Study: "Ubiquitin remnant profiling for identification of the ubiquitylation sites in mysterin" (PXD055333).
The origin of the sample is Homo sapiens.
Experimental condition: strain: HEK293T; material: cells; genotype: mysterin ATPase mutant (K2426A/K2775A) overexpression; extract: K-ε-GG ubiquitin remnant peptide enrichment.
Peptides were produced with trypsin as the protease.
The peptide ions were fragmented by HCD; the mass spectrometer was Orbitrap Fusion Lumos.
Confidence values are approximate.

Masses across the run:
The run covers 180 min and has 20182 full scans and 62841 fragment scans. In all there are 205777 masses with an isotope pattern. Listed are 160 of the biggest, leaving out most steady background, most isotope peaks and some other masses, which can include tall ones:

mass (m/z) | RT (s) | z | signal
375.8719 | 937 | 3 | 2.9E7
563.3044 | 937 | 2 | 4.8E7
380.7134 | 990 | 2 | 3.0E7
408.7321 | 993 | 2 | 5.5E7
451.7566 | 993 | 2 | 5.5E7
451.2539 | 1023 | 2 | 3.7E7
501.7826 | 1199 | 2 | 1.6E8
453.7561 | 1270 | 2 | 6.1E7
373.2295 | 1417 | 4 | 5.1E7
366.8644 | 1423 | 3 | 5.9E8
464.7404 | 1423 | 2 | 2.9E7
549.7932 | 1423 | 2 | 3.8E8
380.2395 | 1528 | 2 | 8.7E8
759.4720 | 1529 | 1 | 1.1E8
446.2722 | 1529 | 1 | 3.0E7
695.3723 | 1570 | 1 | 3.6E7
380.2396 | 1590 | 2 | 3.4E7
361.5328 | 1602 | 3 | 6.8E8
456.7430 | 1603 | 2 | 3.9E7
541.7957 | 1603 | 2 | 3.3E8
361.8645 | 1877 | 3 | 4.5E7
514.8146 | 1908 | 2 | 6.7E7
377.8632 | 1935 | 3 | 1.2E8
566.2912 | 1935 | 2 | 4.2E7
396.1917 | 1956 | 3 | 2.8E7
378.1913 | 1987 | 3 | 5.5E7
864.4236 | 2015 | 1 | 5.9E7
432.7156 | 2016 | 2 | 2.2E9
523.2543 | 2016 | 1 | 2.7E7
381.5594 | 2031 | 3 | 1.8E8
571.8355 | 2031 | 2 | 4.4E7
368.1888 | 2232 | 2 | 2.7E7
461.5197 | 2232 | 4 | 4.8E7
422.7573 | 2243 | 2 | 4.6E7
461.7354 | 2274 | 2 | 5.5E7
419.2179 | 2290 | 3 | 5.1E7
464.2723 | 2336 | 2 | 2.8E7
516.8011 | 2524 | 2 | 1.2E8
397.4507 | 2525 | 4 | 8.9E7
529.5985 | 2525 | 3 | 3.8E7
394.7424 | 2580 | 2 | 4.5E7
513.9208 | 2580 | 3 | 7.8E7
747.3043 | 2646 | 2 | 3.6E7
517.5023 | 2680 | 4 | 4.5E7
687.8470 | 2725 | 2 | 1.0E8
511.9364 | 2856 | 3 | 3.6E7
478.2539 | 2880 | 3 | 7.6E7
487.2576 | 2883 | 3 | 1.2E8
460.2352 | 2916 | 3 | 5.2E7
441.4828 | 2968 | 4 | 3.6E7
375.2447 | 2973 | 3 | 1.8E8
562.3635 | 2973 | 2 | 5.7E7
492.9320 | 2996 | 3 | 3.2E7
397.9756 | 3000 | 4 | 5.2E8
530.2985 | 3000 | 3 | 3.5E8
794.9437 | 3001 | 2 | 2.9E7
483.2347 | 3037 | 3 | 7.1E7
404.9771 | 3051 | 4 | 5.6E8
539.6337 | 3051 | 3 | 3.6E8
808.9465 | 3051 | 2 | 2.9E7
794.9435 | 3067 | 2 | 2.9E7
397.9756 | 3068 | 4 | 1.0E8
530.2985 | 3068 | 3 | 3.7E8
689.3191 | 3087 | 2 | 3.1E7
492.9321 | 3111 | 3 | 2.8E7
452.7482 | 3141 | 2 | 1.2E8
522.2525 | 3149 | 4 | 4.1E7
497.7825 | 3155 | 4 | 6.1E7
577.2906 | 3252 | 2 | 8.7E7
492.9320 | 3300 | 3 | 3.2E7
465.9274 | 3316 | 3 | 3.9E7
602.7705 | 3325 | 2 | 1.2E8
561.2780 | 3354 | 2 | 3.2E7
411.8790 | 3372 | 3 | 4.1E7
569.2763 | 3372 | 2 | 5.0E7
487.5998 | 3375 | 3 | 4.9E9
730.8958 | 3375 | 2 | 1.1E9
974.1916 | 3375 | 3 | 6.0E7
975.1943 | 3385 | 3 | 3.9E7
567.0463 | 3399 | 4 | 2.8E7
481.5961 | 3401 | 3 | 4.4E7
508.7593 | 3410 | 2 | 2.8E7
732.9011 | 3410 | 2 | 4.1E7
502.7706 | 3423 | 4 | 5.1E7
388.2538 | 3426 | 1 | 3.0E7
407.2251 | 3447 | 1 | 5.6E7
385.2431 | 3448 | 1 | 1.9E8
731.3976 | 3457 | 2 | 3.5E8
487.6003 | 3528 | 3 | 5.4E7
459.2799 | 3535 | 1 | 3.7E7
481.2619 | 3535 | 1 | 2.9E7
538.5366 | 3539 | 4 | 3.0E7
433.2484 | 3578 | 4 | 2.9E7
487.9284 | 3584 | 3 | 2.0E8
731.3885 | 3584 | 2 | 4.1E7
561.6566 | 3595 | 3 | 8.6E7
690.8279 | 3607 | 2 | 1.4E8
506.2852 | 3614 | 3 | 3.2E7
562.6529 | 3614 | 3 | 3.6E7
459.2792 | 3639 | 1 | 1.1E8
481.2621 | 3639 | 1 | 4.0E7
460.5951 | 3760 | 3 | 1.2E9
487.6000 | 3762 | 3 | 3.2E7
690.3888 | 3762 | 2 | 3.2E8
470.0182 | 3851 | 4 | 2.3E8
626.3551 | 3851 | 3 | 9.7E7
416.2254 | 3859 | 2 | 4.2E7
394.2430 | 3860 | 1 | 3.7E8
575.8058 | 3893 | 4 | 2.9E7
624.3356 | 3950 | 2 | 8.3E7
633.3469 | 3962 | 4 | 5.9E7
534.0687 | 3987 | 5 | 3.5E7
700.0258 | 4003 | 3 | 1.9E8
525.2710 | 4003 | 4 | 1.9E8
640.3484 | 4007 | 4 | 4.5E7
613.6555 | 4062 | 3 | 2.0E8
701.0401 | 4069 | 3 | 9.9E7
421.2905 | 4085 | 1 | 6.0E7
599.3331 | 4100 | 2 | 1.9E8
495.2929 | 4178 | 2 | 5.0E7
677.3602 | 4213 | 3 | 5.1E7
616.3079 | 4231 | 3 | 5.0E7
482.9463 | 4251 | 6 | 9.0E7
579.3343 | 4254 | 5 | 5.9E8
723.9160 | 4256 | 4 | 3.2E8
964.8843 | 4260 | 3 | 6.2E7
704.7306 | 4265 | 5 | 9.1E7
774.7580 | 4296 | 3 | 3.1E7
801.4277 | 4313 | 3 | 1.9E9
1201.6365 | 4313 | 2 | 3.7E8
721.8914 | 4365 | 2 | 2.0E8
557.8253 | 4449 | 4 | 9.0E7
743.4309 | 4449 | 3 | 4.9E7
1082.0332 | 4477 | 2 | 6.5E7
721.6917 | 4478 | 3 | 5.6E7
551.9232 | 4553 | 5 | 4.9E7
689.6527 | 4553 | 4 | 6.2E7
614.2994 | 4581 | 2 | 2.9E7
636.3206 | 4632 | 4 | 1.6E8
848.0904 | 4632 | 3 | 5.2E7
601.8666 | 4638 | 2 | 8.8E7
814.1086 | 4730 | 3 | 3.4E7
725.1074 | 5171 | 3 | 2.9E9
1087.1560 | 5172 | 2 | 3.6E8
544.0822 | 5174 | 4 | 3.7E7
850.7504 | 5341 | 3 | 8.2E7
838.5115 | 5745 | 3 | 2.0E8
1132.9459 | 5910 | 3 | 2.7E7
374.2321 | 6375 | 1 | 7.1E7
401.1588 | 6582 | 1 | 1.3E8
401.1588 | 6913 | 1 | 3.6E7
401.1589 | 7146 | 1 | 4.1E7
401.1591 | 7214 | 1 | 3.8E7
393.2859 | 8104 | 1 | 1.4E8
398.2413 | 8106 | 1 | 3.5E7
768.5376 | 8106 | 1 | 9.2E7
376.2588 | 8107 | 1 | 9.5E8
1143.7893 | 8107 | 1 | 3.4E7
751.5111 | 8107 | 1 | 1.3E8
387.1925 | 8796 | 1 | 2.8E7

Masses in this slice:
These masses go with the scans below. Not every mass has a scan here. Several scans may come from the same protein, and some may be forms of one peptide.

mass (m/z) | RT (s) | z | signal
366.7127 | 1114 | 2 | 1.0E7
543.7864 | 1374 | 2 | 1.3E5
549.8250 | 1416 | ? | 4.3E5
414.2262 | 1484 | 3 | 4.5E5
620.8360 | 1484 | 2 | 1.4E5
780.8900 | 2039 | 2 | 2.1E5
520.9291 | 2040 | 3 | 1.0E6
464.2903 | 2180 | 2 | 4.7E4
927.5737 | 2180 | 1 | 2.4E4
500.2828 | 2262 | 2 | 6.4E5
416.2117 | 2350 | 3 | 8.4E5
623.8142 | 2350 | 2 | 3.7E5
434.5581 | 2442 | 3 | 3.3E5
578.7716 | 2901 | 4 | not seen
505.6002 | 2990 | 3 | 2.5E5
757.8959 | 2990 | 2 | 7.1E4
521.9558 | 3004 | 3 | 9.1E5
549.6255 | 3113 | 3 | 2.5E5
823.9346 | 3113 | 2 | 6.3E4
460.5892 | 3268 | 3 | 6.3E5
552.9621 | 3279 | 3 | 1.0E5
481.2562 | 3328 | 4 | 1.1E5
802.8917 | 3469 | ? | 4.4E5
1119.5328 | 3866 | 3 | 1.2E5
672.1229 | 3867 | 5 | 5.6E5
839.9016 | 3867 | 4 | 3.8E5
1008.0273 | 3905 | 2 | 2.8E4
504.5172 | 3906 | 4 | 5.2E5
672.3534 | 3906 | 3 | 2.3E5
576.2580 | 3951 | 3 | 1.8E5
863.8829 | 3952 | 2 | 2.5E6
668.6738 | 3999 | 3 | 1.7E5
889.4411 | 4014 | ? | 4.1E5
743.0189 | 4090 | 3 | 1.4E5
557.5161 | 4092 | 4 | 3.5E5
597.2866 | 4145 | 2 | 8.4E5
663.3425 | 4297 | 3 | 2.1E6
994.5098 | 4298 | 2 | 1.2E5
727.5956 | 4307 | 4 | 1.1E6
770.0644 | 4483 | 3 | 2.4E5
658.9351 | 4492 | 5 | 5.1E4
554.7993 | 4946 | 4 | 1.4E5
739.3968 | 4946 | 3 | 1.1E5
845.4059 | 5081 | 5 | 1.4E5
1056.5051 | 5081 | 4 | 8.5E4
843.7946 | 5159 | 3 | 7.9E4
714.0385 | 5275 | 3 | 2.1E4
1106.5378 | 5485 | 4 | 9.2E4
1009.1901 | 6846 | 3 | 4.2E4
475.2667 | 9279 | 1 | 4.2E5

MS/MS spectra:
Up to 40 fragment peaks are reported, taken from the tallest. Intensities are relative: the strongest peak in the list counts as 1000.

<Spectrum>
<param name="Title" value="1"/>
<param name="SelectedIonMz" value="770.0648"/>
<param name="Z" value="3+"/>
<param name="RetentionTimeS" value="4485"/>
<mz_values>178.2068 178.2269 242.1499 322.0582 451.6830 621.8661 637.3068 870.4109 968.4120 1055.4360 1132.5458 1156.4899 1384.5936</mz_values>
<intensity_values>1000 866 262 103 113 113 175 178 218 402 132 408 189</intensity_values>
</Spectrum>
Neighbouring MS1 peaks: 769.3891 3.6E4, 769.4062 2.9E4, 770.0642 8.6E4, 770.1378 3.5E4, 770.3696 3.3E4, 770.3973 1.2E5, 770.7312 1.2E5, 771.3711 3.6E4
Proposed sequence: IQTIILK[+114.0429]DITSDSENSNFR (confidence 90%)
Fragment annotation: [(637.3068, "y(5)"), (968.4120, "y(8)"), (1055.4360, "y(9)"), (1156.4899, "y(10)"), (1384.5936, "y(12)"), (870.4109, "y(14)++"), (242.1499, "b(2)")]

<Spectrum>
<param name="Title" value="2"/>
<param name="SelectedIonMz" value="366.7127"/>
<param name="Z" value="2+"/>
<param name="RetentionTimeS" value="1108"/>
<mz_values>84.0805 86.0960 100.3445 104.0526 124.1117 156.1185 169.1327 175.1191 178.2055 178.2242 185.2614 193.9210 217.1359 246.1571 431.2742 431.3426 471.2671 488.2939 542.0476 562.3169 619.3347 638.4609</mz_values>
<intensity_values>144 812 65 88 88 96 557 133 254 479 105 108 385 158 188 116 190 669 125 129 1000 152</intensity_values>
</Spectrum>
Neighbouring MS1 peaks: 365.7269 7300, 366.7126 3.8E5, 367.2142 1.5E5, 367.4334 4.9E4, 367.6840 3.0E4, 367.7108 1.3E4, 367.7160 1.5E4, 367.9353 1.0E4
Proposed sequence: unidentified

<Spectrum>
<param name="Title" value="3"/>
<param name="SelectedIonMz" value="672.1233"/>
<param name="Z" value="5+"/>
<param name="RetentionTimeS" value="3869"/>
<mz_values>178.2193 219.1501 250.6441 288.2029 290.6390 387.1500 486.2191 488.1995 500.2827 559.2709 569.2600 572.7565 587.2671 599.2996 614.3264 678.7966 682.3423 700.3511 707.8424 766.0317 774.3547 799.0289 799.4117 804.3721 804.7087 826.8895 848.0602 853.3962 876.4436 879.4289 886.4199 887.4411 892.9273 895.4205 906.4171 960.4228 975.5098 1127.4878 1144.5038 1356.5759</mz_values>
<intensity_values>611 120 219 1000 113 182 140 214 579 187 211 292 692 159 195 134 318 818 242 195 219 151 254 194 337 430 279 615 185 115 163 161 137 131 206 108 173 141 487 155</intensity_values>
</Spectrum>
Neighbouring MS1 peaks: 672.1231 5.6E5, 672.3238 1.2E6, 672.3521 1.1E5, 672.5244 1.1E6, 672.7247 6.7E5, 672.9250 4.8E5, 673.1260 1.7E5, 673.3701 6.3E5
Proposed sequence: TPSSDVLVFDYTK[+114.0429]HPAKPDPSGEC[+57.0215]NPDLR (confidence 99%)
Fragment annotation: [(288.2029, "y(2)"), (500.2827, "y(4)"), (250.6441, "y(4)++"), (614.3264, "y(5)"), (774.3547, "y(6)"), (960.4228, "y(8)"), (1144.5038, "y(10)"), (572.7565, "y(10)++"), (1356.5759, "y(12)"), (678.7966, "y(12)++"), (826.8895, "y(15)++"), (895.4205, "y(16)++"), (766.0317, "y(19)+++"), (804.3721, "y(20)+++"), (853.3962, "y(21)+++"), (886.4199, "y(22)+++"), (488.1995, "b(5)"), (587.2671, "b(6)"), (700.3511, "b(7)"), (1127.4878, "y(10)-NH3"), (569.2600, "b(6)-H2O"), (682.3423, "b(7)-H2O"), (892.9273, "b(15)-NH3++"), (559.2709, "a(6)"), (387.1500, "internal PSSD"), (486.2191, "internal PSSDV"), (599.2996, "internal PSSDVL"), (804.7087, "y(20)+++ isotope")]

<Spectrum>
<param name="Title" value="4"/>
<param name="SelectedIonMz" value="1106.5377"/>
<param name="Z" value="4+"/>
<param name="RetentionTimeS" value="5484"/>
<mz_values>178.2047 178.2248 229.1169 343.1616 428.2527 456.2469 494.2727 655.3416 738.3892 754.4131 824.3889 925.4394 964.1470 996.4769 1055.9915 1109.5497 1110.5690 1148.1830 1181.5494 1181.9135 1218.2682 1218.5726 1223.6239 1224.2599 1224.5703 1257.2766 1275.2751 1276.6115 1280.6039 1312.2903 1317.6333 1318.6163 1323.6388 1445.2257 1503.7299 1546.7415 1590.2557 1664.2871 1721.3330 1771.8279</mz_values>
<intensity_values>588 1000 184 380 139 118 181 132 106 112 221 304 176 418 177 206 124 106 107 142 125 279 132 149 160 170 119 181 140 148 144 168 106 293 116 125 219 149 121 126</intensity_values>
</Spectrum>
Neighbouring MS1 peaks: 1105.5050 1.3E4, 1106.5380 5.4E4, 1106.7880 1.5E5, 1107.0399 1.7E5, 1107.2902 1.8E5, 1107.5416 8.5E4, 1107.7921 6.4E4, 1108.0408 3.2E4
Proposed sequence: VENLQAVQTDFSSDPLQK[+114.0429]VVC[+57.0215]FNHDNTLLATGGTDGYVR (confidence 90%)
Fragment annotation: [(494.2727, "y(4)"), (824.3889, "y(8)"), (925.4394, "y(9)"), (996.4769, "y(10)"), (1109.5497, "y(11)"), (1055.9915, "y(19)++"), (1445.2257, "y(25)++"), (1280.6039, "y(34)+++"), (229.1169, "b(2)"), (343.1616, "b(3)"), (456.2469, "b(4)"), (655.3416, "b(6)"), (754.4131, "b(7)"), (428.2527, "a(4)")]

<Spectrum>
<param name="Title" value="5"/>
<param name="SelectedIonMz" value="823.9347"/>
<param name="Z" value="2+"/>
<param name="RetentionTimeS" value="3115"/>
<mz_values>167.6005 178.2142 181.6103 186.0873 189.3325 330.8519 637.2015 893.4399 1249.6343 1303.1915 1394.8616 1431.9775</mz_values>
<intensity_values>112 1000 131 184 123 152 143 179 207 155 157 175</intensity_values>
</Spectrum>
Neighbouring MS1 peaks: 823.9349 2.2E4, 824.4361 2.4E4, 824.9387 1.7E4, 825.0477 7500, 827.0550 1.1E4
Proposed sequence: ANVLNK[+114.0429]VEYAQQR (confidence 90%)
Fragment annotation: [(893.4399, "y(7)"), (1249.6343, "y(9)"), (186.0873, "b(2)")]

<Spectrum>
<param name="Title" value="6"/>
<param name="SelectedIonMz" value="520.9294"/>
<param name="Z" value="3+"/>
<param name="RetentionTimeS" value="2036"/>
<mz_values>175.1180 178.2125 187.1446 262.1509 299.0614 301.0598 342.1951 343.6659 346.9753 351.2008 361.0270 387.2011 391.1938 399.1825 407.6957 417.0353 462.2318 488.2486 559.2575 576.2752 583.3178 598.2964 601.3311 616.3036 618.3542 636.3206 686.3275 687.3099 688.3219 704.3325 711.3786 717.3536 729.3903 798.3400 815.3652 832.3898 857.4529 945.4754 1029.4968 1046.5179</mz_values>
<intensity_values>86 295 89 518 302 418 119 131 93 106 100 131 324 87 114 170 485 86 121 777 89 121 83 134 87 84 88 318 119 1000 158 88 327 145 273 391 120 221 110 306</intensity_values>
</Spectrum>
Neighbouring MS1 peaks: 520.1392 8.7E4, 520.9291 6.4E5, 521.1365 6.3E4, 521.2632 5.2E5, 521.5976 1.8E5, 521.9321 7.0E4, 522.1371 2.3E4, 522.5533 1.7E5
Proposed sequence: GAGSK[+114.0429]TLQQNAESR (confidence 99%)
Fragment annotation: [(175.1180, "y(1)"), (262.1509, "y(2)"), (391.1938, "y(3)"), (462.2318, "y(4)"), (576.2752, "y(5)"), (704.3325, "y(6)"), (832.3898, "y(7)"), (945.4754, "y(8)"), (1046.5179, "y(9)"), (616.3036, "b(6)"), (729.3903, "b(7)"), (857.4529, "b(8)"), (686.3275, "y(6)-H2O"), (687.3099, "y(6)-NH3"), (343.6659, "y(6)-H2O++"), (815.3652, "y(7)-NH3"), (407.6957, "y(7)-H2O++"), (1029.4968, "y(9)-NH3"), (636.3206, "y(10)-NH3++"), (598.2964, "b(6)-H2O"), (711.3786, "b(7)-H2O"), (387.2011, "internal GSK[+114.0429]"), (488.2486, "internal GSK[+114.0429]T")]

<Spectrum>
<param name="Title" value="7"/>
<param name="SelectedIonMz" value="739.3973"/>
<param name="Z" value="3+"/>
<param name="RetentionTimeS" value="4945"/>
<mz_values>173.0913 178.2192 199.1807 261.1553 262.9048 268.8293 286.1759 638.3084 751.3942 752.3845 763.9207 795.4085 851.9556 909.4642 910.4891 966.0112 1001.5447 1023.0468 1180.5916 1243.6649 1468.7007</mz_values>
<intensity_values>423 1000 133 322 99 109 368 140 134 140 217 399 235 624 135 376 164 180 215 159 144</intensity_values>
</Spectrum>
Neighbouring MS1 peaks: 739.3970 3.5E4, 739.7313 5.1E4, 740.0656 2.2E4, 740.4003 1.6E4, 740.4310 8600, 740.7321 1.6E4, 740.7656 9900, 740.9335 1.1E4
Proposed sequence: TALLDISC[+57.0215]VK[+114.0429]HIIYVDNK (confidence 99%)
Fragment annotation: [(261.1553, "y(2)"), (638.3084, "y(5)"), (751.3942, "y(6)"), (1001.5447, "y(8)"), (1243.6649, "y(9)"), (795.4085, "y(12)++"), (851.9556, "y(13)++"), (909.4642, "y(14)++"), (966.0112, "y(15)++"), (173.0913, "b(2)"), (286.1759, "b(3)")]

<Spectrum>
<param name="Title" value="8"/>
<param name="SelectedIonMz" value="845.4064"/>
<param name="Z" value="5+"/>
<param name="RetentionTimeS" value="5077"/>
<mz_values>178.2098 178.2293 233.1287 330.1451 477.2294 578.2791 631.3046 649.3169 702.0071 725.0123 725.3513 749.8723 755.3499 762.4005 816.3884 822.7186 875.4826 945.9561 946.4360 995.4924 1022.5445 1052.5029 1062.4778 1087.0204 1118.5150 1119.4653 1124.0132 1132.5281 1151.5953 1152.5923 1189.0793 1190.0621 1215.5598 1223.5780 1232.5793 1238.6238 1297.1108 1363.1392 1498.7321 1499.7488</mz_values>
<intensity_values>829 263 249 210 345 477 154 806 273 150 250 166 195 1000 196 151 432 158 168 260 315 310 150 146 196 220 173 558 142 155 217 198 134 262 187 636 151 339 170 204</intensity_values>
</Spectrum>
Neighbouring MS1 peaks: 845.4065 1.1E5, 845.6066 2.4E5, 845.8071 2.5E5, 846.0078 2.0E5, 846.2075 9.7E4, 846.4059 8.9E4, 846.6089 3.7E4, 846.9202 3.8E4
Proposed sequence: SNTTSK[+114.0429]PSHLVDAHTAEVNC[+57.0215]LSFNPYSEFILATGSADK (confidence 90%)
Fragment annotation: [(477.2294, "y(5)"), (578.2791, "y(6)"), (649.3169, "y(7)"), (762.4005, "y(8)"), (875.4826, "y(9)"), (1022.5445, "y(10)"), (1151.5953, "y(11)"), (1238.6238, "y(12)"), (1498.7321, "y(14)"), (749.8723, "y(14)++"), (945.9561, "b(17)++"), (995.4924, "b(18)++"), (1052.5029, "b(19)++"), (702.0071, "b(19)+++"), (1132.5281, "b(20)++"), (755.3499, "b(20)+++"), (1189.0793, "b(21)++"), (1232.5793, "b(22)++"), (1363.1392, "b(24)++"), (631.3046, "y(7)-H2O"), (1124.0132, "b(20)-NH3++"), (1223.5780, "b(22)-H2O++"), (1297.1108, "b(23)-H2O++"), (1152.5923, "y(11) isotope")]

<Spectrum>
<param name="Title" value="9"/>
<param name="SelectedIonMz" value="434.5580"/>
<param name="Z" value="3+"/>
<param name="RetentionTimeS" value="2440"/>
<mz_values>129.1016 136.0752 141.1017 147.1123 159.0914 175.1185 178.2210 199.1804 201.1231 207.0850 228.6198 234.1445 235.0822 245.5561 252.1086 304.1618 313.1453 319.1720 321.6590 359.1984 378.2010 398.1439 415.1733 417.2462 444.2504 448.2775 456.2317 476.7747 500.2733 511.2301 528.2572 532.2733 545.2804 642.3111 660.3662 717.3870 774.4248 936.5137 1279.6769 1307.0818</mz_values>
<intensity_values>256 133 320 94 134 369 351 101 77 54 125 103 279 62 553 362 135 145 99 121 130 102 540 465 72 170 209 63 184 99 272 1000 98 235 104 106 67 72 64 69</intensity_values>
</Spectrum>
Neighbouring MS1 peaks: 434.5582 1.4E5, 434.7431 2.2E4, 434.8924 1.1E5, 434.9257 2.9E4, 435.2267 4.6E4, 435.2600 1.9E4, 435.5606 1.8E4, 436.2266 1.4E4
Proposed sequence: NHYLK[+114.0429]DIER (confidence 99%)
Fragment annotation: [(175.1185, "y(1)"), (304.1618, "y(2)"), (417.2462, "y(3)"), (532.2733, "y(4)"), (444.2504, "y(6)++"), (252.1086, "b(2)"), (415.1733, "b(3)"), (528.2572, "b(4)"), (235.0822, "b(2)-NH3"), (398.1439, "b(3)-NH3"), (511.2301, "b(4)-NH3"), (136.0752, "imm Y")]

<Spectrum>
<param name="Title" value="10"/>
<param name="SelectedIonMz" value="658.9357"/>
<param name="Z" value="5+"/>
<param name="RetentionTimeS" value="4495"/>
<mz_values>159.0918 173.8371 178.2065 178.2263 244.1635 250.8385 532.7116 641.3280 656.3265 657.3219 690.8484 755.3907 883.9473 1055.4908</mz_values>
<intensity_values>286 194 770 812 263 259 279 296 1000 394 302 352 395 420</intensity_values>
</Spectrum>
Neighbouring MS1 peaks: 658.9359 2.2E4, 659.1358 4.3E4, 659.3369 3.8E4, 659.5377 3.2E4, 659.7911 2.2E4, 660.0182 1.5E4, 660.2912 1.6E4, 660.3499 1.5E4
Proposed sequence: PEEM[+15.9949]DKPLISLHLVDSDSSLAK[+114.0429]VPDEAPK (confidence 35%) or PEEM[+15.9949]DK[+114.0429]PLISLHLVDSDSSLAKVPDEAPK (confidence 25%)
Same sequence; the site is what is uncertain.
Fragment annotation under the best match: [(244.1635, "y(2)"), (656.3265, "y(6)"), (755.3907, "y(7)"), (1055.4908, "b(19)++")]

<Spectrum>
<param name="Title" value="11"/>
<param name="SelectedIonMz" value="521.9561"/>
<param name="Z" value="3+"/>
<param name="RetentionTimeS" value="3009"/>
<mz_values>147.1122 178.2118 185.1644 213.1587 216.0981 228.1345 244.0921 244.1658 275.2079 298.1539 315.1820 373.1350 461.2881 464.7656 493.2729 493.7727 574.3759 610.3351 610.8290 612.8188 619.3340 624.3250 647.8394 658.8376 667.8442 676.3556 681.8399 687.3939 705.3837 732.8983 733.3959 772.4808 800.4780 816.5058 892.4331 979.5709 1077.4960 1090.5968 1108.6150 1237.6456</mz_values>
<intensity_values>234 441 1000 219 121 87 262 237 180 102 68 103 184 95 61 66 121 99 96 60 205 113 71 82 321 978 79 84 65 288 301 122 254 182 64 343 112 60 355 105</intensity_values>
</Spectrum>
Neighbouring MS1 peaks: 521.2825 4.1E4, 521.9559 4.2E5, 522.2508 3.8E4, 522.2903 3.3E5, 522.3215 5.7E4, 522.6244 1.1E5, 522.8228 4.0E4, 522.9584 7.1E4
Proposed sequence: VINEEYK[+114.0429]IWKK (confidence 99%)
Fragment annotation: [(147.1122, "y(1)"), (275.2079, "y(2)"), (461.2881, "y(3)"), (574.3759, "y(4)"), (816.5058, "y(5)"), (979.5709, "y(6)"), (1108.6150, "y(7)"), (1237.6456, "y(8)"), (619.3340, "y(8)++"), (676.3556, "y(9)++"), (732.8983, "y(10)++"), (213.1587, "b(2)"), (1090.5968, "y(7)-H2O"), (610.3351, "y(8)-H2O++"), (610.8290, "y(8)-NH3++"), (667.8442, "y(9)-NH3++"), (185.1644, "a(2)"), (216.0981, "internal NE-CO"), (228.1345, "internal IN"), (244.0921, "internal NE"), (315.1820, "internal WK"), (373.1350, "internal NEE"), (733.3959, "y(10)++ isotope")]

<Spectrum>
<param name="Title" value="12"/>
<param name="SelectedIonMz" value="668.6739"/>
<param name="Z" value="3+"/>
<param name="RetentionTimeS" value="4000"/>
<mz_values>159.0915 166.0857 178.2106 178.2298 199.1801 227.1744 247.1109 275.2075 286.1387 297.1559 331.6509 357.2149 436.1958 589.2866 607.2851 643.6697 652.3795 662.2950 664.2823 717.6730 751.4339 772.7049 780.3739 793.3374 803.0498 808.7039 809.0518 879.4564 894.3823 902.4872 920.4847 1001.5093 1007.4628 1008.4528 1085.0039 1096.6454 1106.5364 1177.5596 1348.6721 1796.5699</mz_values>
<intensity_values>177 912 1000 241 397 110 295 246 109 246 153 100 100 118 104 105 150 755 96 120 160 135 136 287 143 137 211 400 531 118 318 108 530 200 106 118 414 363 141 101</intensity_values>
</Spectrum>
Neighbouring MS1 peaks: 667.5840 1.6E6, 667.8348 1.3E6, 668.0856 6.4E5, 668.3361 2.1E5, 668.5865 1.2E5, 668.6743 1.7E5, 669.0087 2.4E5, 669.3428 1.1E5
Proposed sequence: VM[+15.9949]PAQLK[+114.0429]VLTMPETC[+57.0215]R (confidence 99%)
Fragment annotation: [(436.1958, "y(3)"), (662.2950, "y(5)"), (331.6509, "y(5)++"), (793.3374, "y(6)"), (894.3823, "y(7)"), (1007.4628, "y(8)"), (1106.5364, "y(9)"), (1348.6721, "y(10)"), (879.4564, "y(14)++"), (247.1109, "b(2)"), (297.1559, "internal PAQ"), (652.3795, "internal PAQLK[+114.0429]")]

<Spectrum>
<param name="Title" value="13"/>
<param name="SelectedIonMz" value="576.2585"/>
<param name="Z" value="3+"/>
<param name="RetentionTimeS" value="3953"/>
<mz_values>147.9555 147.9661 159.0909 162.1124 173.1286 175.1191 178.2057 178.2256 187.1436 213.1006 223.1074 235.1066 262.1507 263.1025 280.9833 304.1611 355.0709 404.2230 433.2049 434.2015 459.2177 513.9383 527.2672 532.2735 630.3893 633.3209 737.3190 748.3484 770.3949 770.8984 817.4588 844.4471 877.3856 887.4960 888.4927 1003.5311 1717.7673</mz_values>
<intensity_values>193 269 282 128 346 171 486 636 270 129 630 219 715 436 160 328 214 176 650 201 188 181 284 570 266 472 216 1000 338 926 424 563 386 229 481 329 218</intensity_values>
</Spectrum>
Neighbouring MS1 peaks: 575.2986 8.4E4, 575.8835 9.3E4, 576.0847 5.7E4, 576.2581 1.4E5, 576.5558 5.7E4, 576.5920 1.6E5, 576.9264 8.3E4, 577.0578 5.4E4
Proposed sequence: [+42.0106]-ASK[+114.0429]EMFEDTVEER (confidence 99%)
Fragment annotation: [(175.1191, "y(1)"), (304.1611, "y(2)"), (433.2049, "y(3)"), (532.2735, "y(4)"), (633.3209, "y(5)"), (748.3484, "y(6)"), (877.3856, "y(7)"), (459.2177, "internal SK[+114.0429]E")]

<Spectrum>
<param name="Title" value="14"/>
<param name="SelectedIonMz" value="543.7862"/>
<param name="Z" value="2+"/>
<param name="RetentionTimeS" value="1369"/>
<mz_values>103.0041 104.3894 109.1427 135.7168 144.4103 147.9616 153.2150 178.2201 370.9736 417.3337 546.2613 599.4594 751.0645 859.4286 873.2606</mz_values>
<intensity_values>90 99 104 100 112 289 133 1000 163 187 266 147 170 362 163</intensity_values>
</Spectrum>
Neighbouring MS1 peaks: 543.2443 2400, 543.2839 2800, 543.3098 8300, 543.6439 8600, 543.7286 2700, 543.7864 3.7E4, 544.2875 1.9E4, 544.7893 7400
Proposed sequence: INAK[+114.0429]ANEGR (confidence 75%)
Fragment annotation: [(546.2613, "y(5)"), (859.4286, "y(7)")]

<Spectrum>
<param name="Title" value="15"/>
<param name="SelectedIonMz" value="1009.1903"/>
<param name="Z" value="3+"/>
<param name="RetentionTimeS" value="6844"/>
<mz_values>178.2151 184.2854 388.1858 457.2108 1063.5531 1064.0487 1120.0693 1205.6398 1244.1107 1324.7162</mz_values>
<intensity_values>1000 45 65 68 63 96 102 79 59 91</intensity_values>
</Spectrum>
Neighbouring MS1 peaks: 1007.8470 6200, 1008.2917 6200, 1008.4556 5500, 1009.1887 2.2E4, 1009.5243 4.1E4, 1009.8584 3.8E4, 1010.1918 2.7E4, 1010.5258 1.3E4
Proposed sequence: [+42.0106]-MITSAAGIISLLDEDEPQLK[+114.0429]EFALHK (confidence 55%)
Fragment annotation: [(1324.7162, "y(10)"), (1063.5531, "y(17)++"), (1120.0693, "y(18)++"), (388.1858, "b(3)"), (457.2108, "b(4)-H2O"), (1064.0487, "y(17)++ isotope")]

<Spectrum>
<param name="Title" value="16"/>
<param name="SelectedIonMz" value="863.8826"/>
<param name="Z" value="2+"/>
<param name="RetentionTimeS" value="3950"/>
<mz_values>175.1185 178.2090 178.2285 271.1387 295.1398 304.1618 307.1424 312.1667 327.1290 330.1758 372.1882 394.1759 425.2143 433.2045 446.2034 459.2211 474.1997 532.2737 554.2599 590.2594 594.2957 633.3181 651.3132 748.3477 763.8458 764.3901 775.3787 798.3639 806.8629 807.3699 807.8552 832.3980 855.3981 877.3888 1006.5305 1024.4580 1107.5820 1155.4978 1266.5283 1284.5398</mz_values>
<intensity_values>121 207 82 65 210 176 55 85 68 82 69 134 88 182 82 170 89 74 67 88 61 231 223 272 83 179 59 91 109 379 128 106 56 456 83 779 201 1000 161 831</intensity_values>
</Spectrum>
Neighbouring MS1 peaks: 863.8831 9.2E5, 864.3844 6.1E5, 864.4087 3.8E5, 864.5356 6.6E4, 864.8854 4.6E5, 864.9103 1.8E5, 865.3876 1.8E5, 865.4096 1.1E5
Same neutral mass as scan 13, at another charge and at about the same time. The peaks in common include that scan's y(1), y(2), y(3), y(4), y(5), y(6) and y(7).
Proposed sequence: [+42.0106]-ASK[+114.0429]EMFEDTVEER (confidence 99%)
Fragment annotation: [(175.1185, "y(1)"), (304.1618, "y(2)"), (433.2045, "y(3)"), (532.2737, "y(4)"), (633.3181, "y(5)"), (748.3477, "y(6)"), (877.3888, "y(7)"), (1024.4580, "y(8)"), (1155.4978, "y(9)"), (1284.5398, "y(10)"), (763.8458, "y(11)++"), (1266.5283, "y(10)-H2O"), (425.2143, "b(3)-H2O"), (554.2599, "b(4)-H2O"), (312.1667, "internal SK[+114.0429]-H2O"), (330.1758, "internal SK[+114.0429]"), (372.1882, "internal K[+114.0429]E"), (459.2211, "internal SK[+114.0429]E"), (590.2594, "internal SK[+114.0429]EM")]

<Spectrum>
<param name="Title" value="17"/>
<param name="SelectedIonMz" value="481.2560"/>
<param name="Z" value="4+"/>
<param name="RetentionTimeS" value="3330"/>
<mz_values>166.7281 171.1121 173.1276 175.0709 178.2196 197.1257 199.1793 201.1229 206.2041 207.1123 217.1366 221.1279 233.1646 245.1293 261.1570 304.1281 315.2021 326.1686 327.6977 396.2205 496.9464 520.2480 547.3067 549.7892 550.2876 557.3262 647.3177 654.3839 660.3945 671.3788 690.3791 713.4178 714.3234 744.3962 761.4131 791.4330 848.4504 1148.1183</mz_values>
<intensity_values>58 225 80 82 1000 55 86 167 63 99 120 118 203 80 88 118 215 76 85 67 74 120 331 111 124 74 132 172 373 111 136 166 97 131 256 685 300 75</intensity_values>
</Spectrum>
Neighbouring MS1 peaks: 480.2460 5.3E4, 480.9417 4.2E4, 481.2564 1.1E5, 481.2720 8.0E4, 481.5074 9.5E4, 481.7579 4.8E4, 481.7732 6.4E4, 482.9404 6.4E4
Proposed sequence: SSFLFK[+114.0429]GDGSKPLEPAK (confidence 75%) or SSFLFKGDGSK[+114.0429]PLEPAK (confidence 15%)
Same sequence; the site is what is uncertain.
Fragment annotation under the best match: [(315.2021, "y(3)"), (557.3262, "y(5)"), (654.3839, "y(6)"), (327.6977, "y(6)++"), (549.7892, "y(11)++"), (744.3962, "y(13)++"), (175.0709, "b(2)"), (201.1229, "y(2)-NH3"), (304.1281, "b(3)-H2O"), (550.2876, "y(11)++ isotope")]

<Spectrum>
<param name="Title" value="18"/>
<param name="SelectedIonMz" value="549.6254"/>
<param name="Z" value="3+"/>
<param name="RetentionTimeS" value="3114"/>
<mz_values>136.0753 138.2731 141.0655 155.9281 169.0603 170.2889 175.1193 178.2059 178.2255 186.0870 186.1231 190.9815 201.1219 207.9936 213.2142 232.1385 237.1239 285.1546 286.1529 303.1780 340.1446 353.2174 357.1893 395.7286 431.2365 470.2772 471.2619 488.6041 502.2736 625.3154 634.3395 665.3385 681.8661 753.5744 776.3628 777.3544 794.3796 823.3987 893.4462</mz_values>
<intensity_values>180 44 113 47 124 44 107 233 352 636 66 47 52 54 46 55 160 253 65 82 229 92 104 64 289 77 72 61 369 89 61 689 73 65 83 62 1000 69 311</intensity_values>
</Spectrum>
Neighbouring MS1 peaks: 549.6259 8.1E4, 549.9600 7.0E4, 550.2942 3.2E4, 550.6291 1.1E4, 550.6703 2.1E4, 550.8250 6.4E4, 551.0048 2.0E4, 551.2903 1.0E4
Proposed sequence: ANVLNK[+114.0429]VEYAQQR (confidence 99%)
Fragment annotation: [(175.1193, "y(1)"), (303.1780, "y(2)"), (431.2365, "y(3)"), (502.2736, "y(4)"), (665.3385, "y(5)"), (794.3796, "y(6)"), (893.4462, "y(7)"), (625.3154, "y(9)++"), (681.8661, "y(10)++"), (186.0870, "b(2)"), (285.1546, "b(3)"), (286.1529, "y(2)-NH3"), (776.3628, "y(6)-H2O"), (777.3544, "y(6)-NH3"), (169.0603, "b(2)-NH3"), (357.1893, "internal NK[+114.0429]"), (136.0753, "imm Y")]

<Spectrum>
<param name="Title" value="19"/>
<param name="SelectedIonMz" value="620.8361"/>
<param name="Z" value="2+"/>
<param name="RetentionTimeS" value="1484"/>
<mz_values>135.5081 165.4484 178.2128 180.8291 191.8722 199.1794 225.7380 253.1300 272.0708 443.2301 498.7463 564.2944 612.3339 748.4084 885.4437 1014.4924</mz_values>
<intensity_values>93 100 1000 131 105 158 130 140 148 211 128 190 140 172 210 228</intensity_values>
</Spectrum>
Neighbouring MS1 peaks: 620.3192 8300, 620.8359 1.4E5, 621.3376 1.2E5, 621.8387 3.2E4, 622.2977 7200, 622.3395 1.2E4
Proposed sequence: LLEHSK[+114.0429]GAGSK (confidence 50%) or LLEHSKGAGSK[+114.0429] (confidence 40%)
Same sequence; the site is what is uncertain.
Fragment annotation under the best match: [(748.4084, "y(7)"), (885.4437, "y(8)"), (443.2301, "y(8)++"), (1014.4924, "y(9)"), (564.2944, "y(10)++"), (498.7463, "y(9)-H2O++"), (199.1794, "a(2)"), (612.3339, "p-NH3++")]

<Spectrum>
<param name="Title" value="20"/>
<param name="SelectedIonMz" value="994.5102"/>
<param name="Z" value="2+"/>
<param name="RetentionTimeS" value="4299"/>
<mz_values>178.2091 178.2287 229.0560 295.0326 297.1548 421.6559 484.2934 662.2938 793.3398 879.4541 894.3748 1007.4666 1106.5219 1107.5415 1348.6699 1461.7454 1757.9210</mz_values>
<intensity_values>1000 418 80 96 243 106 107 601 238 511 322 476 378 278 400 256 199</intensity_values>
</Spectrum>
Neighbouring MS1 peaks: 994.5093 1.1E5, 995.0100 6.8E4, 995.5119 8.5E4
Against scan 12, this peptide measures about 15.99 Da lighter. Recurring here: scan 12's y(5), y(6), y(7), y(8), y(9), y(10) and y(14)++.
Proposed sequence: VMPAQLK[+114.0429]VLTMPETC[+57.0215]R (confidence 99%)
Fragment annotation: [(662.2938, "y(5)"), (793.3398, "y(6)"), (894.3748, "y(7)"), (1007.4666, "y(8)"), (1106.5219, "y(9)"), (1348.6699, "y(10)"), (1461.7454, "y(11)"), (1757.9210, "y(14)"), (879.4541, "y(14)++"), (297.1548, "internal PAQ")]

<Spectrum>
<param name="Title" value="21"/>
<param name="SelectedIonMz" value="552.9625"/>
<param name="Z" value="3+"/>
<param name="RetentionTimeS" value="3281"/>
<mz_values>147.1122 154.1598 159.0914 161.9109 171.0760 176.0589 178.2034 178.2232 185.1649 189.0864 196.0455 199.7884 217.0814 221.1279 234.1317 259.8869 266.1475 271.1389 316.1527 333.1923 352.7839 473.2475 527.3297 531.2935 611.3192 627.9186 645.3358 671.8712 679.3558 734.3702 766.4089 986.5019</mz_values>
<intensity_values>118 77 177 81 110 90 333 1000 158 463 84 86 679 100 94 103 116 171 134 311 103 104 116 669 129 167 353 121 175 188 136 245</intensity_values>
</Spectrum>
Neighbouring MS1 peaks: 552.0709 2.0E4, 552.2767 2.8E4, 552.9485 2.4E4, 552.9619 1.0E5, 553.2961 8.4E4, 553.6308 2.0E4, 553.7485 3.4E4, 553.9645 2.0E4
Proposed sequence: SEVIK[+114.0429]NNLNPTWK (confidence 99%)
Fragment annotation: [(147.1122, "y(1)"), (333.1923, "y(2)"), (531.2935, "y(4)"), (266.1475, "y(4)++"), (645.3358, "y(5)"), (986.5019, "y(8)"), (217.0814, "b(2)"), (316.1527, "b(3)"), (189.0864, "a(2)"), (159.0914, "imm W")]

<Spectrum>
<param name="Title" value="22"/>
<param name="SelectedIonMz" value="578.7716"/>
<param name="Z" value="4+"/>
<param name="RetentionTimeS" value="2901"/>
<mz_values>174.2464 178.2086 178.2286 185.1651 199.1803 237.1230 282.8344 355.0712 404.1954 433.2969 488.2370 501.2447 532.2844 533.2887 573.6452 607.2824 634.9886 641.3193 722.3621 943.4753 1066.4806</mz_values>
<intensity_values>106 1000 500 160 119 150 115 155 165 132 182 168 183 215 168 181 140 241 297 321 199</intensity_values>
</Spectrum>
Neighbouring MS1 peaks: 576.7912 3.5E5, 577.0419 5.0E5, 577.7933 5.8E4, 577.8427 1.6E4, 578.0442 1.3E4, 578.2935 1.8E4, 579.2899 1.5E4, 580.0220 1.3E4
Proposed sequence: none found

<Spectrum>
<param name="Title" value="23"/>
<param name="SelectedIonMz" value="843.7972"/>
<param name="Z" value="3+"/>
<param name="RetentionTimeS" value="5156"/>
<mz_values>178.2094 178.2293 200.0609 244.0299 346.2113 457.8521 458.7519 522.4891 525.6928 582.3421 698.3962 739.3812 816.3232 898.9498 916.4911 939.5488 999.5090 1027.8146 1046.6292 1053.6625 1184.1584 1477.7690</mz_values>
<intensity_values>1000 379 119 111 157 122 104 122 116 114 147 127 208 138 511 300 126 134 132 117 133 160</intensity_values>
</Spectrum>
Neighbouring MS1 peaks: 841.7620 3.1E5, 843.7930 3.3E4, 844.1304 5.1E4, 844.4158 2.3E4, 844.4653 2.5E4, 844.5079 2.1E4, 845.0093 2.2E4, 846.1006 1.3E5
Proposed sequence: KLEEVVQILGDK[+114.0429]FPC[+57.0215]TLVAQK (confidence 90%)
Fragment annotation: [(346.2113, "y(3)"), (916.4911, "y(8)"), (458.7519, "y(8)++"), (1477.7690, "y(12)"), (739.3812, "y(12)++"), (698.3962, "b(6)"), (939.5488, "b(8)")]

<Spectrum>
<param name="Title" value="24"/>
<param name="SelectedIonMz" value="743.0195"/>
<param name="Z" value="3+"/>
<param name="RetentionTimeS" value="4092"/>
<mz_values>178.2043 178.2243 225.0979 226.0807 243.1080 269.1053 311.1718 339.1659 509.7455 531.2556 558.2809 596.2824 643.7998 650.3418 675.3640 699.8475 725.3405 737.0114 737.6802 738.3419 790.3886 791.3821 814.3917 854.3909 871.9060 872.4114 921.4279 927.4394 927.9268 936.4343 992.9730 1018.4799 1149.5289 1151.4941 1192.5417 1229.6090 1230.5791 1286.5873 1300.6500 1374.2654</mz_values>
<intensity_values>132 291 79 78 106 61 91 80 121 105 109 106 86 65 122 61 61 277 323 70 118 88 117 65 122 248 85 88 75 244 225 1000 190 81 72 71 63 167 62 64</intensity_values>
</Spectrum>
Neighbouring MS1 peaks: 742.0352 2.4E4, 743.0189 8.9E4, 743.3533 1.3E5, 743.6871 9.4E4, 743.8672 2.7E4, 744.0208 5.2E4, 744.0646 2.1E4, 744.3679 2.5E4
Proposed sequence: QNIEDK[+114.0429]VHMPMDC[+57.0215]INIR (confidence 99%)
Fragment annotation: [(675.3640, "y(5)"), (790.3886, "y(6)"), (921.4279, "y(7)"), (1018.4799, "y(8)"), (509.7455, "y(8)++"), (1149.5289, "y(9)"), (1286.5873, "y(10)"), (643.7998, "y(10)++"), (814.3917, "y(12)++"), (871.9060, "y(13)++"), (936.4343, "y(14)++"), (992.9730, "y(15)++"), (243.1080, "b(2)"), (927.4394, "y(14)-H2O++"), (927.9268, "y(14)-NH3++"), (225.0979, "b(2)-H2O"), (226.0807, "b(2)-NH3"), (339.1659, "b(3)-NH3"), (531.2556, "b(8)-NH3++"), (1192.5417, "b(9)-NH3"), (596.2824, "b(9)-H2O++"), (737.0114, "p-H2O+++"), (269.1053, "internal HM"), (872.4114, "y(13)++ isotope")]

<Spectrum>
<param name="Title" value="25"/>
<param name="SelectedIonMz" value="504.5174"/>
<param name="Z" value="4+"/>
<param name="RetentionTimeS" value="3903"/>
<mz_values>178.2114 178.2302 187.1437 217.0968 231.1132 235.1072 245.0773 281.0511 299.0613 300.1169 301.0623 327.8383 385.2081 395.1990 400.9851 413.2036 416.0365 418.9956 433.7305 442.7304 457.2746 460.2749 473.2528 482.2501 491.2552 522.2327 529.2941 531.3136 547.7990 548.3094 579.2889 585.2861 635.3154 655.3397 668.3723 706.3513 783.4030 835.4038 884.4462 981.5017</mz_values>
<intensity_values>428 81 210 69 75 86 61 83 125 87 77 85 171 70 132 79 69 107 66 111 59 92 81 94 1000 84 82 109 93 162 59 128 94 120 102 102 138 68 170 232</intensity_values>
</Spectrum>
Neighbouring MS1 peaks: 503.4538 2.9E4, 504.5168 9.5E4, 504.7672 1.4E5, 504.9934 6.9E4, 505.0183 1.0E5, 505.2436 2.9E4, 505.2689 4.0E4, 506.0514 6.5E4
Proposed sequence: ESTIK[+114.0429]FTLPTDHALAEK (confidence 90%)
Fragment annotation: [(460.2749, "y(4)"), (531.3136, "y(5)"), (668.3723, "y(6)"), (783.4030, "y(7)"), (884.4462, "y(8)"), (442.7304, "y(8)++"), (981.5017, "y(9)"), (491.2552, "y(9)++"), (327.8383, "y(9)+++"), (547.7990, "y(10)++"), (482.2501, "y(9)-H2O++"), (300.1169, "b(3)-H2O"), (413.2036, "b(4)-H2O"), (655.3397, "b(5)-H2O"), (385.2081, "internal ALAE"), (457.2746, "internal TIK[+114.0429]"), (522.2327, "internal PTDHA"), (635.3154, "internal PTDHAL")]

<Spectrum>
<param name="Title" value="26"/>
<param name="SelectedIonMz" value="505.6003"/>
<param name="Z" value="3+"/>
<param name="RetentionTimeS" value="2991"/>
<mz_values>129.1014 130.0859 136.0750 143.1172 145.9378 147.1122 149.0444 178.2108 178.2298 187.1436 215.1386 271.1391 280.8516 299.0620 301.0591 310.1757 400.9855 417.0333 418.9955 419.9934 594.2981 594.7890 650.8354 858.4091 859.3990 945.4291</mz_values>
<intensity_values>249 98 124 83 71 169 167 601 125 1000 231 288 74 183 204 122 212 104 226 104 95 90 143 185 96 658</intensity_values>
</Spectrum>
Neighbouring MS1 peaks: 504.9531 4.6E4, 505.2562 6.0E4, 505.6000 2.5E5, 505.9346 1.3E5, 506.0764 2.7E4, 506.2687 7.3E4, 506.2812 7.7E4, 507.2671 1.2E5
Proposed sequence: TIIK[+114.0429]SGDQTFYK (confidence 99%)
Fragment annotation: [(147.1122, "y(1)"), (310.1757, "y(2)"), (858.4091, "y(7)"), (945.4291, "y(8)"), (594.2981, "y(9)++"), (650.8354, "y(10)++"), (215.1386, "b(2)"), (129.1014, "y(1)-H2O"), (130.0859, "y(1)-NH3"), (271.1391, "y(4)-NH3++"), (594.7890, "b(10)-NH3++"), (187.1436, "a(2)"), (136.0750, "imm Y")]

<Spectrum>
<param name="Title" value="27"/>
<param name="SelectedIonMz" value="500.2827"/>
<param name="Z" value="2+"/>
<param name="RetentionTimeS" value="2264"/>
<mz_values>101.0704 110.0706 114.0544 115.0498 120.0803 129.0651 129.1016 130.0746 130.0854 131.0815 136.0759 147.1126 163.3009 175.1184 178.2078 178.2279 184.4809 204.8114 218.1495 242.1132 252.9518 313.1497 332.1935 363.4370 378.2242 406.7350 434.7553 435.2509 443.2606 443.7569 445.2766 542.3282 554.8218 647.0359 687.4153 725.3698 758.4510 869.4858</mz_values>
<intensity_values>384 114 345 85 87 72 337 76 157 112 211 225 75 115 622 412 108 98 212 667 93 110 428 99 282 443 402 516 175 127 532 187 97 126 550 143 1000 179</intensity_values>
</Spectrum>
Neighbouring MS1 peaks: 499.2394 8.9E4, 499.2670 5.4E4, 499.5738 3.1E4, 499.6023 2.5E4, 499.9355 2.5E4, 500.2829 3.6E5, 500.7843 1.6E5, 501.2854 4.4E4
Proposed sequence: [+42.0106]-AQAK[+114.0429]INAK (confidence 99%)
Fragment annotation: [(147.1126, "y(1)"), (218.1495, "y(2)"), (332.1935, "y(3)"), (445.2766, "y(4)"), (687.4153, "y(5)"), (758.4510, "y(6)"), (443.7569, "y(7)++"), (114.0544, "b(1)"), (242.1132, "b(2)"), (313.1497, "b(3)"), (129.1016, "y(1)-H2O"), (130.0854, "y(1)-NH3"), (869.4858, "y(7)-NH3"), (101.0704, "imm Q")]

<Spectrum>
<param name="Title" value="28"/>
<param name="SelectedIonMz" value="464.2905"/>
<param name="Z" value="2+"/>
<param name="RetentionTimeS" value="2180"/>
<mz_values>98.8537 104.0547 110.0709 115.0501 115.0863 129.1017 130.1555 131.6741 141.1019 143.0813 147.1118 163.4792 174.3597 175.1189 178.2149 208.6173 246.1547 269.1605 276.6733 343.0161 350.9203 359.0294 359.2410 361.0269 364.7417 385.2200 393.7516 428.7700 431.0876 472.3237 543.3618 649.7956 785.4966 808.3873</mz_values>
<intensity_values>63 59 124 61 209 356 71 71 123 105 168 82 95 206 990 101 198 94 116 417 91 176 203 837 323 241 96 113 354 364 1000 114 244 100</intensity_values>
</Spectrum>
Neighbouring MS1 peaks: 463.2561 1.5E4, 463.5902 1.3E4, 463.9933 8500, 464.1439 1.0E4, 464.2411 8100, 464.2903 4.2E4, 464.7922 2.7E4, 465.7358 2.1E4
Proposed sequence: AAK[+114.0429]ALLAR (confidence 99%)
Fragment annotation: [(175.1189, "y(1)"), (246.1547, "y(2)"), (359.2410, "y(3)"), (472.3237, "y(4)"), (543.3618, "y(5)"), (785.4966, "y(6)"), (428.7700, "y(7)++"), (143.0813, "b(2)"), (385.2200, "b(3)"), (115.0863, "a(2)")]

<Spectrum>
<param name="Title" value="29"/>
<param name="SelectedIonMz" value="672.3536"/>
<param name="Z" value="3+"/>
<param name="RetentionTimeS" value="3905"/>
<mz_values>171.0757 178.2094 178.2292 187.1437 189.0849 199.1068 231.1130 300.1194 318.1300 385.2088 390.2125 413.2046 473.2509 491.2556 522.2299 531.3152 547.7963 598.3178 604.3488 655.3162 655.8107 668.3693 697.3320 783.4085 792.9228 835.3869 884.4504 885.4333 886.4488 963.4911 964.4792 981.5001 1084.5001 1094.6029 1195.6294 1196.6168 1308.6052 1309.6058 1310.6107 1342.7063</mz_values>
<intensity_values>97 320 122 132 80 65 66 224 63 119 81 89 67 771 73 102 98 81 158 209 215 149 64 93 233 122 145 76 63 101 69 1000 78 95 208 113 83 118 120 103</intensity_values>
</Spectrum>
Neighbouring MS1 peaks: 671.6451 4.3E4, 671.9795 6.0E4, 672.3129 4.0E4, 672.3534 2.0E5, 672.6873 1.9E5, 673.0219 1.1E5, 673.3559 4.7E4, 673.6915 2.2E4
Same neutral mass as scan 25, at another charge and at about the same time. Shared peaks include that scan's y(5), y(6), y(7), y(8), y(9), y(9)++ and y(10)++.
Proposed sequence: ESTIK[+114.0429]FTLPTDHALAEK (confidence 99%)
Fragment annotation: [(531.3152, "y(5)"), (668.3693, "y(6)"), (783.4085, "y(7)"), (884.4504, "y(8)"), (981.5001, "y(9)"), (491.2556, "y(9)++"), (1094.6029, "y(10)"), (547.7963, "y(10)++"), (1195.6294, "y(11)"), (598.3178, "y(11)++"), (1342.7063, "y(12)"), (792.9228, "y(13)++"), (318.1300, "b(3)"), (963.4911, "y(9)-H2O"), (964.4792, "y(9)-NH3"), (300.1194, "b(3)-H2O"), (413.2046, "b(4)-H2O"), (189.0849, "a(2)"), (199.1068, "internal PT"), (385.2088, "internal ALAE"), (390.2125, "internal K[+114.0429]F"), (522.2299, "internal PTDHA"), (604.3488, "internal TIK[+114.0429]F")]

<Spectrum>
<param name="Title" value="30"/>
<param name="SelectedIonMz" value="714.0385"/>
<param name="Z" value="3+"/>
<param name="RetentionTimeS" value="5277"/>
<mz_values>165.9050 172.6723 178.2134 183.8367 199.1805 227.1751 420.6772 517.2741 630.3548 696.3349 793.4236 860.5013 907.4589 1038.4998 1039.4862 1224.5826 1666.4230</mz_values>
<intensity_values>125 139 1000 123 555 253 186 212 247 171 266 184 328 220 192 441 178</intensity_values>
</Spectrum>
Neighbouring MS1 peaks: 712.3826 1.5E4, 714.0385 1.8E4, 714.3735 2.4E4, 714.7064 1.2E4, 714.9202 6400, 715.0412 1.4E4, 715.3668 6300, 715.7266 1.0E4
Proposed sequence: LILGNYK[+114.0429]WMNYLEVNR (confidence 90%)
Fragment annotation: [(517.2741, "y(4)"), (630.3548, "y(5)"), (793.4236, "y(6)"), (907.4589, "y(7)"), (1038.4998, "y(8)"), (1224.5826, "y(9)"), (227.1751, "b(2)"), (199.1805, "a(2)")]

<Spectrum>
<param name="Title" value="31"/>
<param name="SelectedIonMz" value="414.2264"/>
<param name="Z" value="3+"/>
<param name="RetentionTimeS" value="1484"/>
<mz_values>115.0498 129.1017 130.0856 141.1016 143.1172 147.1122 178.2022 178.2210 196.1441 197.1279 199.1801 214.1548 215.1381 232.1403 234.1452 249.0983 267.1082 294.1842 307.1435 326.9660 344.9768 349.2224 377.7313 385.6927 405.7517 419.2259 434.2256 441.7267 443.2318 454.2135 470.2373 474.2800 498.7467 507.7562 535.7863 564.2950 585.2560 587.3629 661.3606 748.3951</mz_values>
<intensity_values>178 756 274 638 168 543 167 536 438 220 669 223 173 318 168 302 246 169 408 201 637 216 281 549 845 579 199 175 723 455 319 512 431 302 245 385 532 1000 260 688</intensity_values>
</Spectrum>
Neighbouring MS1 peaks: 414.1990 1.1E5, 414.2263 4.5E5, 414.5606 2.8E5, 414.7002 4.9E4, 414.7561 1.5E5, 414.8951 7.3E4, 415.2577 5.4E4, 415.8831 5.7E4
Proposed sequence: LLEHSK[+114.0429]GAGSK (confidence 99%)
Fragment annotation: [(147.1122, "y(1)"), (234.1452, "y(2)"), (419.2259, "y(5)"), (661.3606, "y(6)"), (748.3951, "y(7)"), (443.2318, "y(8)++"), (507.7562, "y(9)++"), (564.2950, "y(10)++"), (129.1017, "y(1)-H2O"), (130.0856, "y(1)-NH3"), (434.2256, "y(8)-H2O++"), (498.7467, "y(9)-H2O++"), (199.1801, "a(2)")]

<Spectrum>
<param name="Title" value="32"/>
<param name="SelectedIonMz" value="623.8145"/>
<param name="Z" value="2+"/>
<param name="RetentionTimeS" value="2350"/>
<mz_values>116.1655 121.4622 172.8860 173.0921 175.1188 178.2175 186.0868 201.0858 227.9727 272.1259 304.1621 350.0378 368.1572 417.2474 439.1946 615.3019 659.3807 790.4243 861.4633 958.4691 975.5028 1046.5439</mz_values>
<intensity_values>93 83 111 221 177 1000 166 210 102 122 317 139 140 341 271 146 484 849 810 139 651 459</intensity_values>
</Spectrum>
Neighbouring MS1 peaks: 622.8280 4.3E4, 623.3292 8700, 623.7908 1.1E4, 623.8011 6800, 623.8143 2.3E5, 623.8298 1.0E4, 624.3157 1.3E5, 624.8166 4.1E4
Proposed sequence: EAANAMK[+114.0429]LER (confidence 99%)
Fragment annotation: [(175.1188, "y(1)"), (304.1621, "y(2)"), (417.2474, "y(3)"), (659.3807, "y(4)"), (790.4243, "y(5)"), (861.4633, "y(6)"), (975.5028, "y(7)"), (1046.5439, "y(8)"), (201.0858, "b(2)"), (272.1259, "b(3)"), (958.4691, "y(7)-NH3"), (368.1572, "b(4)-H2O"), (439.1946, "b(5)-H2O"), (173.0921, "a(2)"), (615.3019, "p-NH3++"), (186.0868, "internal AN")]

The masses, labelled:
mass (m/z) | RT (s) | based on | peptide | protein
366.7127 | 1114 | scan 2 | unknown | -
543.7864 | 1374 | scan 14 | INAK[+114.0429]ANEGR (uncertain) | BAG2, if the peptide is right
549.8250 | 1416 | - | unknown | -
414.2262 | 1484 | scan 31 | LLEHSK[+114.0429]GAGSK | BAG2
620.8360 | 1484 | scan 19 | LLEHSK[+114.0429]GAGSK (site uncertain) | BAG2
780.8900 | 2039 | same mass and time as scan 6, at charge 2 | GAGSK[+114.0429]TLQQNAESR | BAG2
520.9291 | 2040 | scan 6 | GAGSK[+114.0429]TLQQNAESR | BAG2
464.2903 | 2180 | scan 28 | AAK[+114.0429]ALLAR | GCLM
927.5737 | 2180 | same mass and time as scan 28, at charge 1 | AAK[+114.0429]ALLAR | GCLM
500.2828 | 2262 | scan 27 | [+42.0106]-AQAK[+114.0429]INAK | BAG2
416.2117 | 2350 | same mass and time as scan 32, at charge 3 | EAANAMK[+114.0429]LER | ACSL4
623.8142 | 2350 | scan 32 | EAANAMK[+114.0429]LER | ACSL4
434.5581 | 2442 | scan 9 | NHYLK[+114.0429]DIER | ACSL4
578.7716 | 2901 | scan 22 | unknown | -
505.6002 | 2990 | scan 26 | TIIK[+114.0429]SGDQTFYK | PDCD2L
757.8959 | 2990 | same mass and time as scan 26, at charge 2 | TIIK[+114.0429]SGDQTFYK | PDCD2L
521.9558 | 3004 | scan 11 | VINEEYK[+114.0429]IWKK | RBBP7 (or a close relative)
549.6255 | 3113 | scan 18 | ANVLNK[+114.0429]VEYAQQR | TMEM9B
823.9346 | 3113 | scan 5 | ANVLNK[+114.0429]VEYAQQR | TMEM9B
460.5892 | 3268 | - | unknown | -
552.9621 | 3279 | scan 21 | SEVIK[+114.0429]NNLNPTWK | CPNE1
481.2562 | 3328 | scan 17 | SSFLFK[+114.0429]GDGSKPLEPAK (site uncertain) | MYCBP2
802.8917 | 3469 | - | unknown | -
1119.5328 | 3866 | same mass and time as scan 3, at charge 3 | TPSSDVLVFDYTK[+114.0429]HPAKPDPSGEC[+57.0215]NPDLR | RBBP7
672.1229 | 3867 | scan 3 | TPSSDVLVFDYTK[+114.0429]HPAKPDPSGEC[+57.0215]NPDLR | RBBP7
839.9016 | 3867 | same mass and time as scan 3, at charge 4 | TPSSDVLVFDYTK[+114.0429]HPAKPDPSGEC[+57.0215]NPDLR | RBBP7
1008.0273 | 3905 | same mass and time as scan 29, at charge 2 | ESTIK[+114.0429]FTLPTDHALAEK | STEAP3
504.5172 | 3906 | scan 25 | ESTIK[+114.0429]FTLPTDHALAEK | STEAP3
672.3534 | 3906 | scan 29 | ESTIK[+114.0429]FTLPTDHALAEK | STEAP3
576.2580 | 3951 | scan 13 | [+42.0106]-ASK[+114.0429]EMFEDTVEER | RBBP7
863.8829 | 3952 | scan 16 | [+42.0106]-ASK[+114.0429]EMFEDTVEER | RBBP7
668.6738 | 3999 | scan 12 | VM[+15.9949]PAQLK[+114.0429]VLTMPETC[+57.0215]R | PSMD1
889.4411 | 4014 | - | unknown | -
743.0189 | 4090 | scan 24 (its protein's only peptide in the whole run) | QNIEDK[+114.0429]VHMPMDC[+57.0215]INIR | PLEKHB2 (rests on one peptide)
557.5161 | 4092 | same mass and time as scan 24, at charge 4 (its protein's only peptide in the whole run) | QNIEDK[+114.0429]VHMPMDC[+57.0215]INIR | PLEKHB2 (rests on one peptide)
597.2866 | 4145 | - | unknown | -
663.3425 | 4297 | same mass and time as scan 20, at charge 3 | VMPAQLK[+114.0429]VLTMPETC[+57.0215]R | PSMD1
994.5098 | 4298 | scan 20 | VMPAQLK[+114.0429]VLTMPETC[+57.0215]R | PSMD1
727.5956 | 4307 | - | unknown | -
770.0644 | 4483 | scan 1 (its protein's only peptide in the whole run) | IQTIILK[+114.0429]DITSDSENSNFR | FAS (rests on one peptide)
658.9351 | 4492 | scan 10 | PEEM[+15.9949]DKPLISLHLVDSDSSLAK[+114.0429]VPDEAPK (only a guess) | STEAP3, if the peptide is right
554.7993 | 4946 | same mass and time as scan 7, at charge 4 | TALLDISC[+57.0215]VK[+114.0429]HIIYVDNK | ACSL4
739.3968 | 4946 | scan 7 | TALLDISC[+57.0215]VK[+114.0429]HIIYVDNK | ACSL4
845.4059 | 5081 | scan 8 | SNTTSK[+114.0429]PSHLVDAHTAEVNC[+57.0215]LSFNPYSEFILATGSADK | RBBP7
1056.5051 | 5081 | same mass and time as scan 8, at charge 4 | SNTTSK[+114.0429]PSHLVDAHTAEVNC[+57.0215]LSFNPYSEFILATGSADK | RBBP7
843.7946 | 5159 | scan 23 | KLEEVVQILGDK[+114.0429]FPC[+57.0215]TLVAQK | ITPA
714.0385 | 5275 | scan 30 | LILGNYK[+114.0429]WMNYLEVNR | ACSL4
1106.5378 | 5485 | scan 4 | VENLQAVQTDFSSDPLQK[+114.0429]VVC[+57.0215]FNHDNTLLATGGTDGYVR | PREB
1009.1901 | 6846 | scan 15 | [+42.0106]-MITSAAGIISLLDEDEPQLK[+114.0429]EFALHK (uncertain) | PSMD1, if the peptide is right
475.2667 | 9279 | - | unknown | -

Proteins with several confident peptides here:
- Scans 3, 8, 11, 13 and 16: 4 peptides of Histone-binding protein RBBP7 (RBBP7, Q16576). These scans cover residues 2-25, 143-171 and 258-295 of its 425 residues. 1 of the peptides could also come from a close relative.
- Scans 6, 19, 27 and 31: 3 peptides of BAG family molecular chaperone regulator 2 (BAG2, O95816). These scans cover residues 2-9 and 190-209 of its 211 residues. Scan 14 may belong here too.
- Scans 7, 9, 30 and 32: 4 peptides of Long-chain-fatty-acid--CoA ligase 4 (ACSL4, O60488). These scans cover residues 118-133, 214-231, 655-664 and 698-706 of its 711 residues.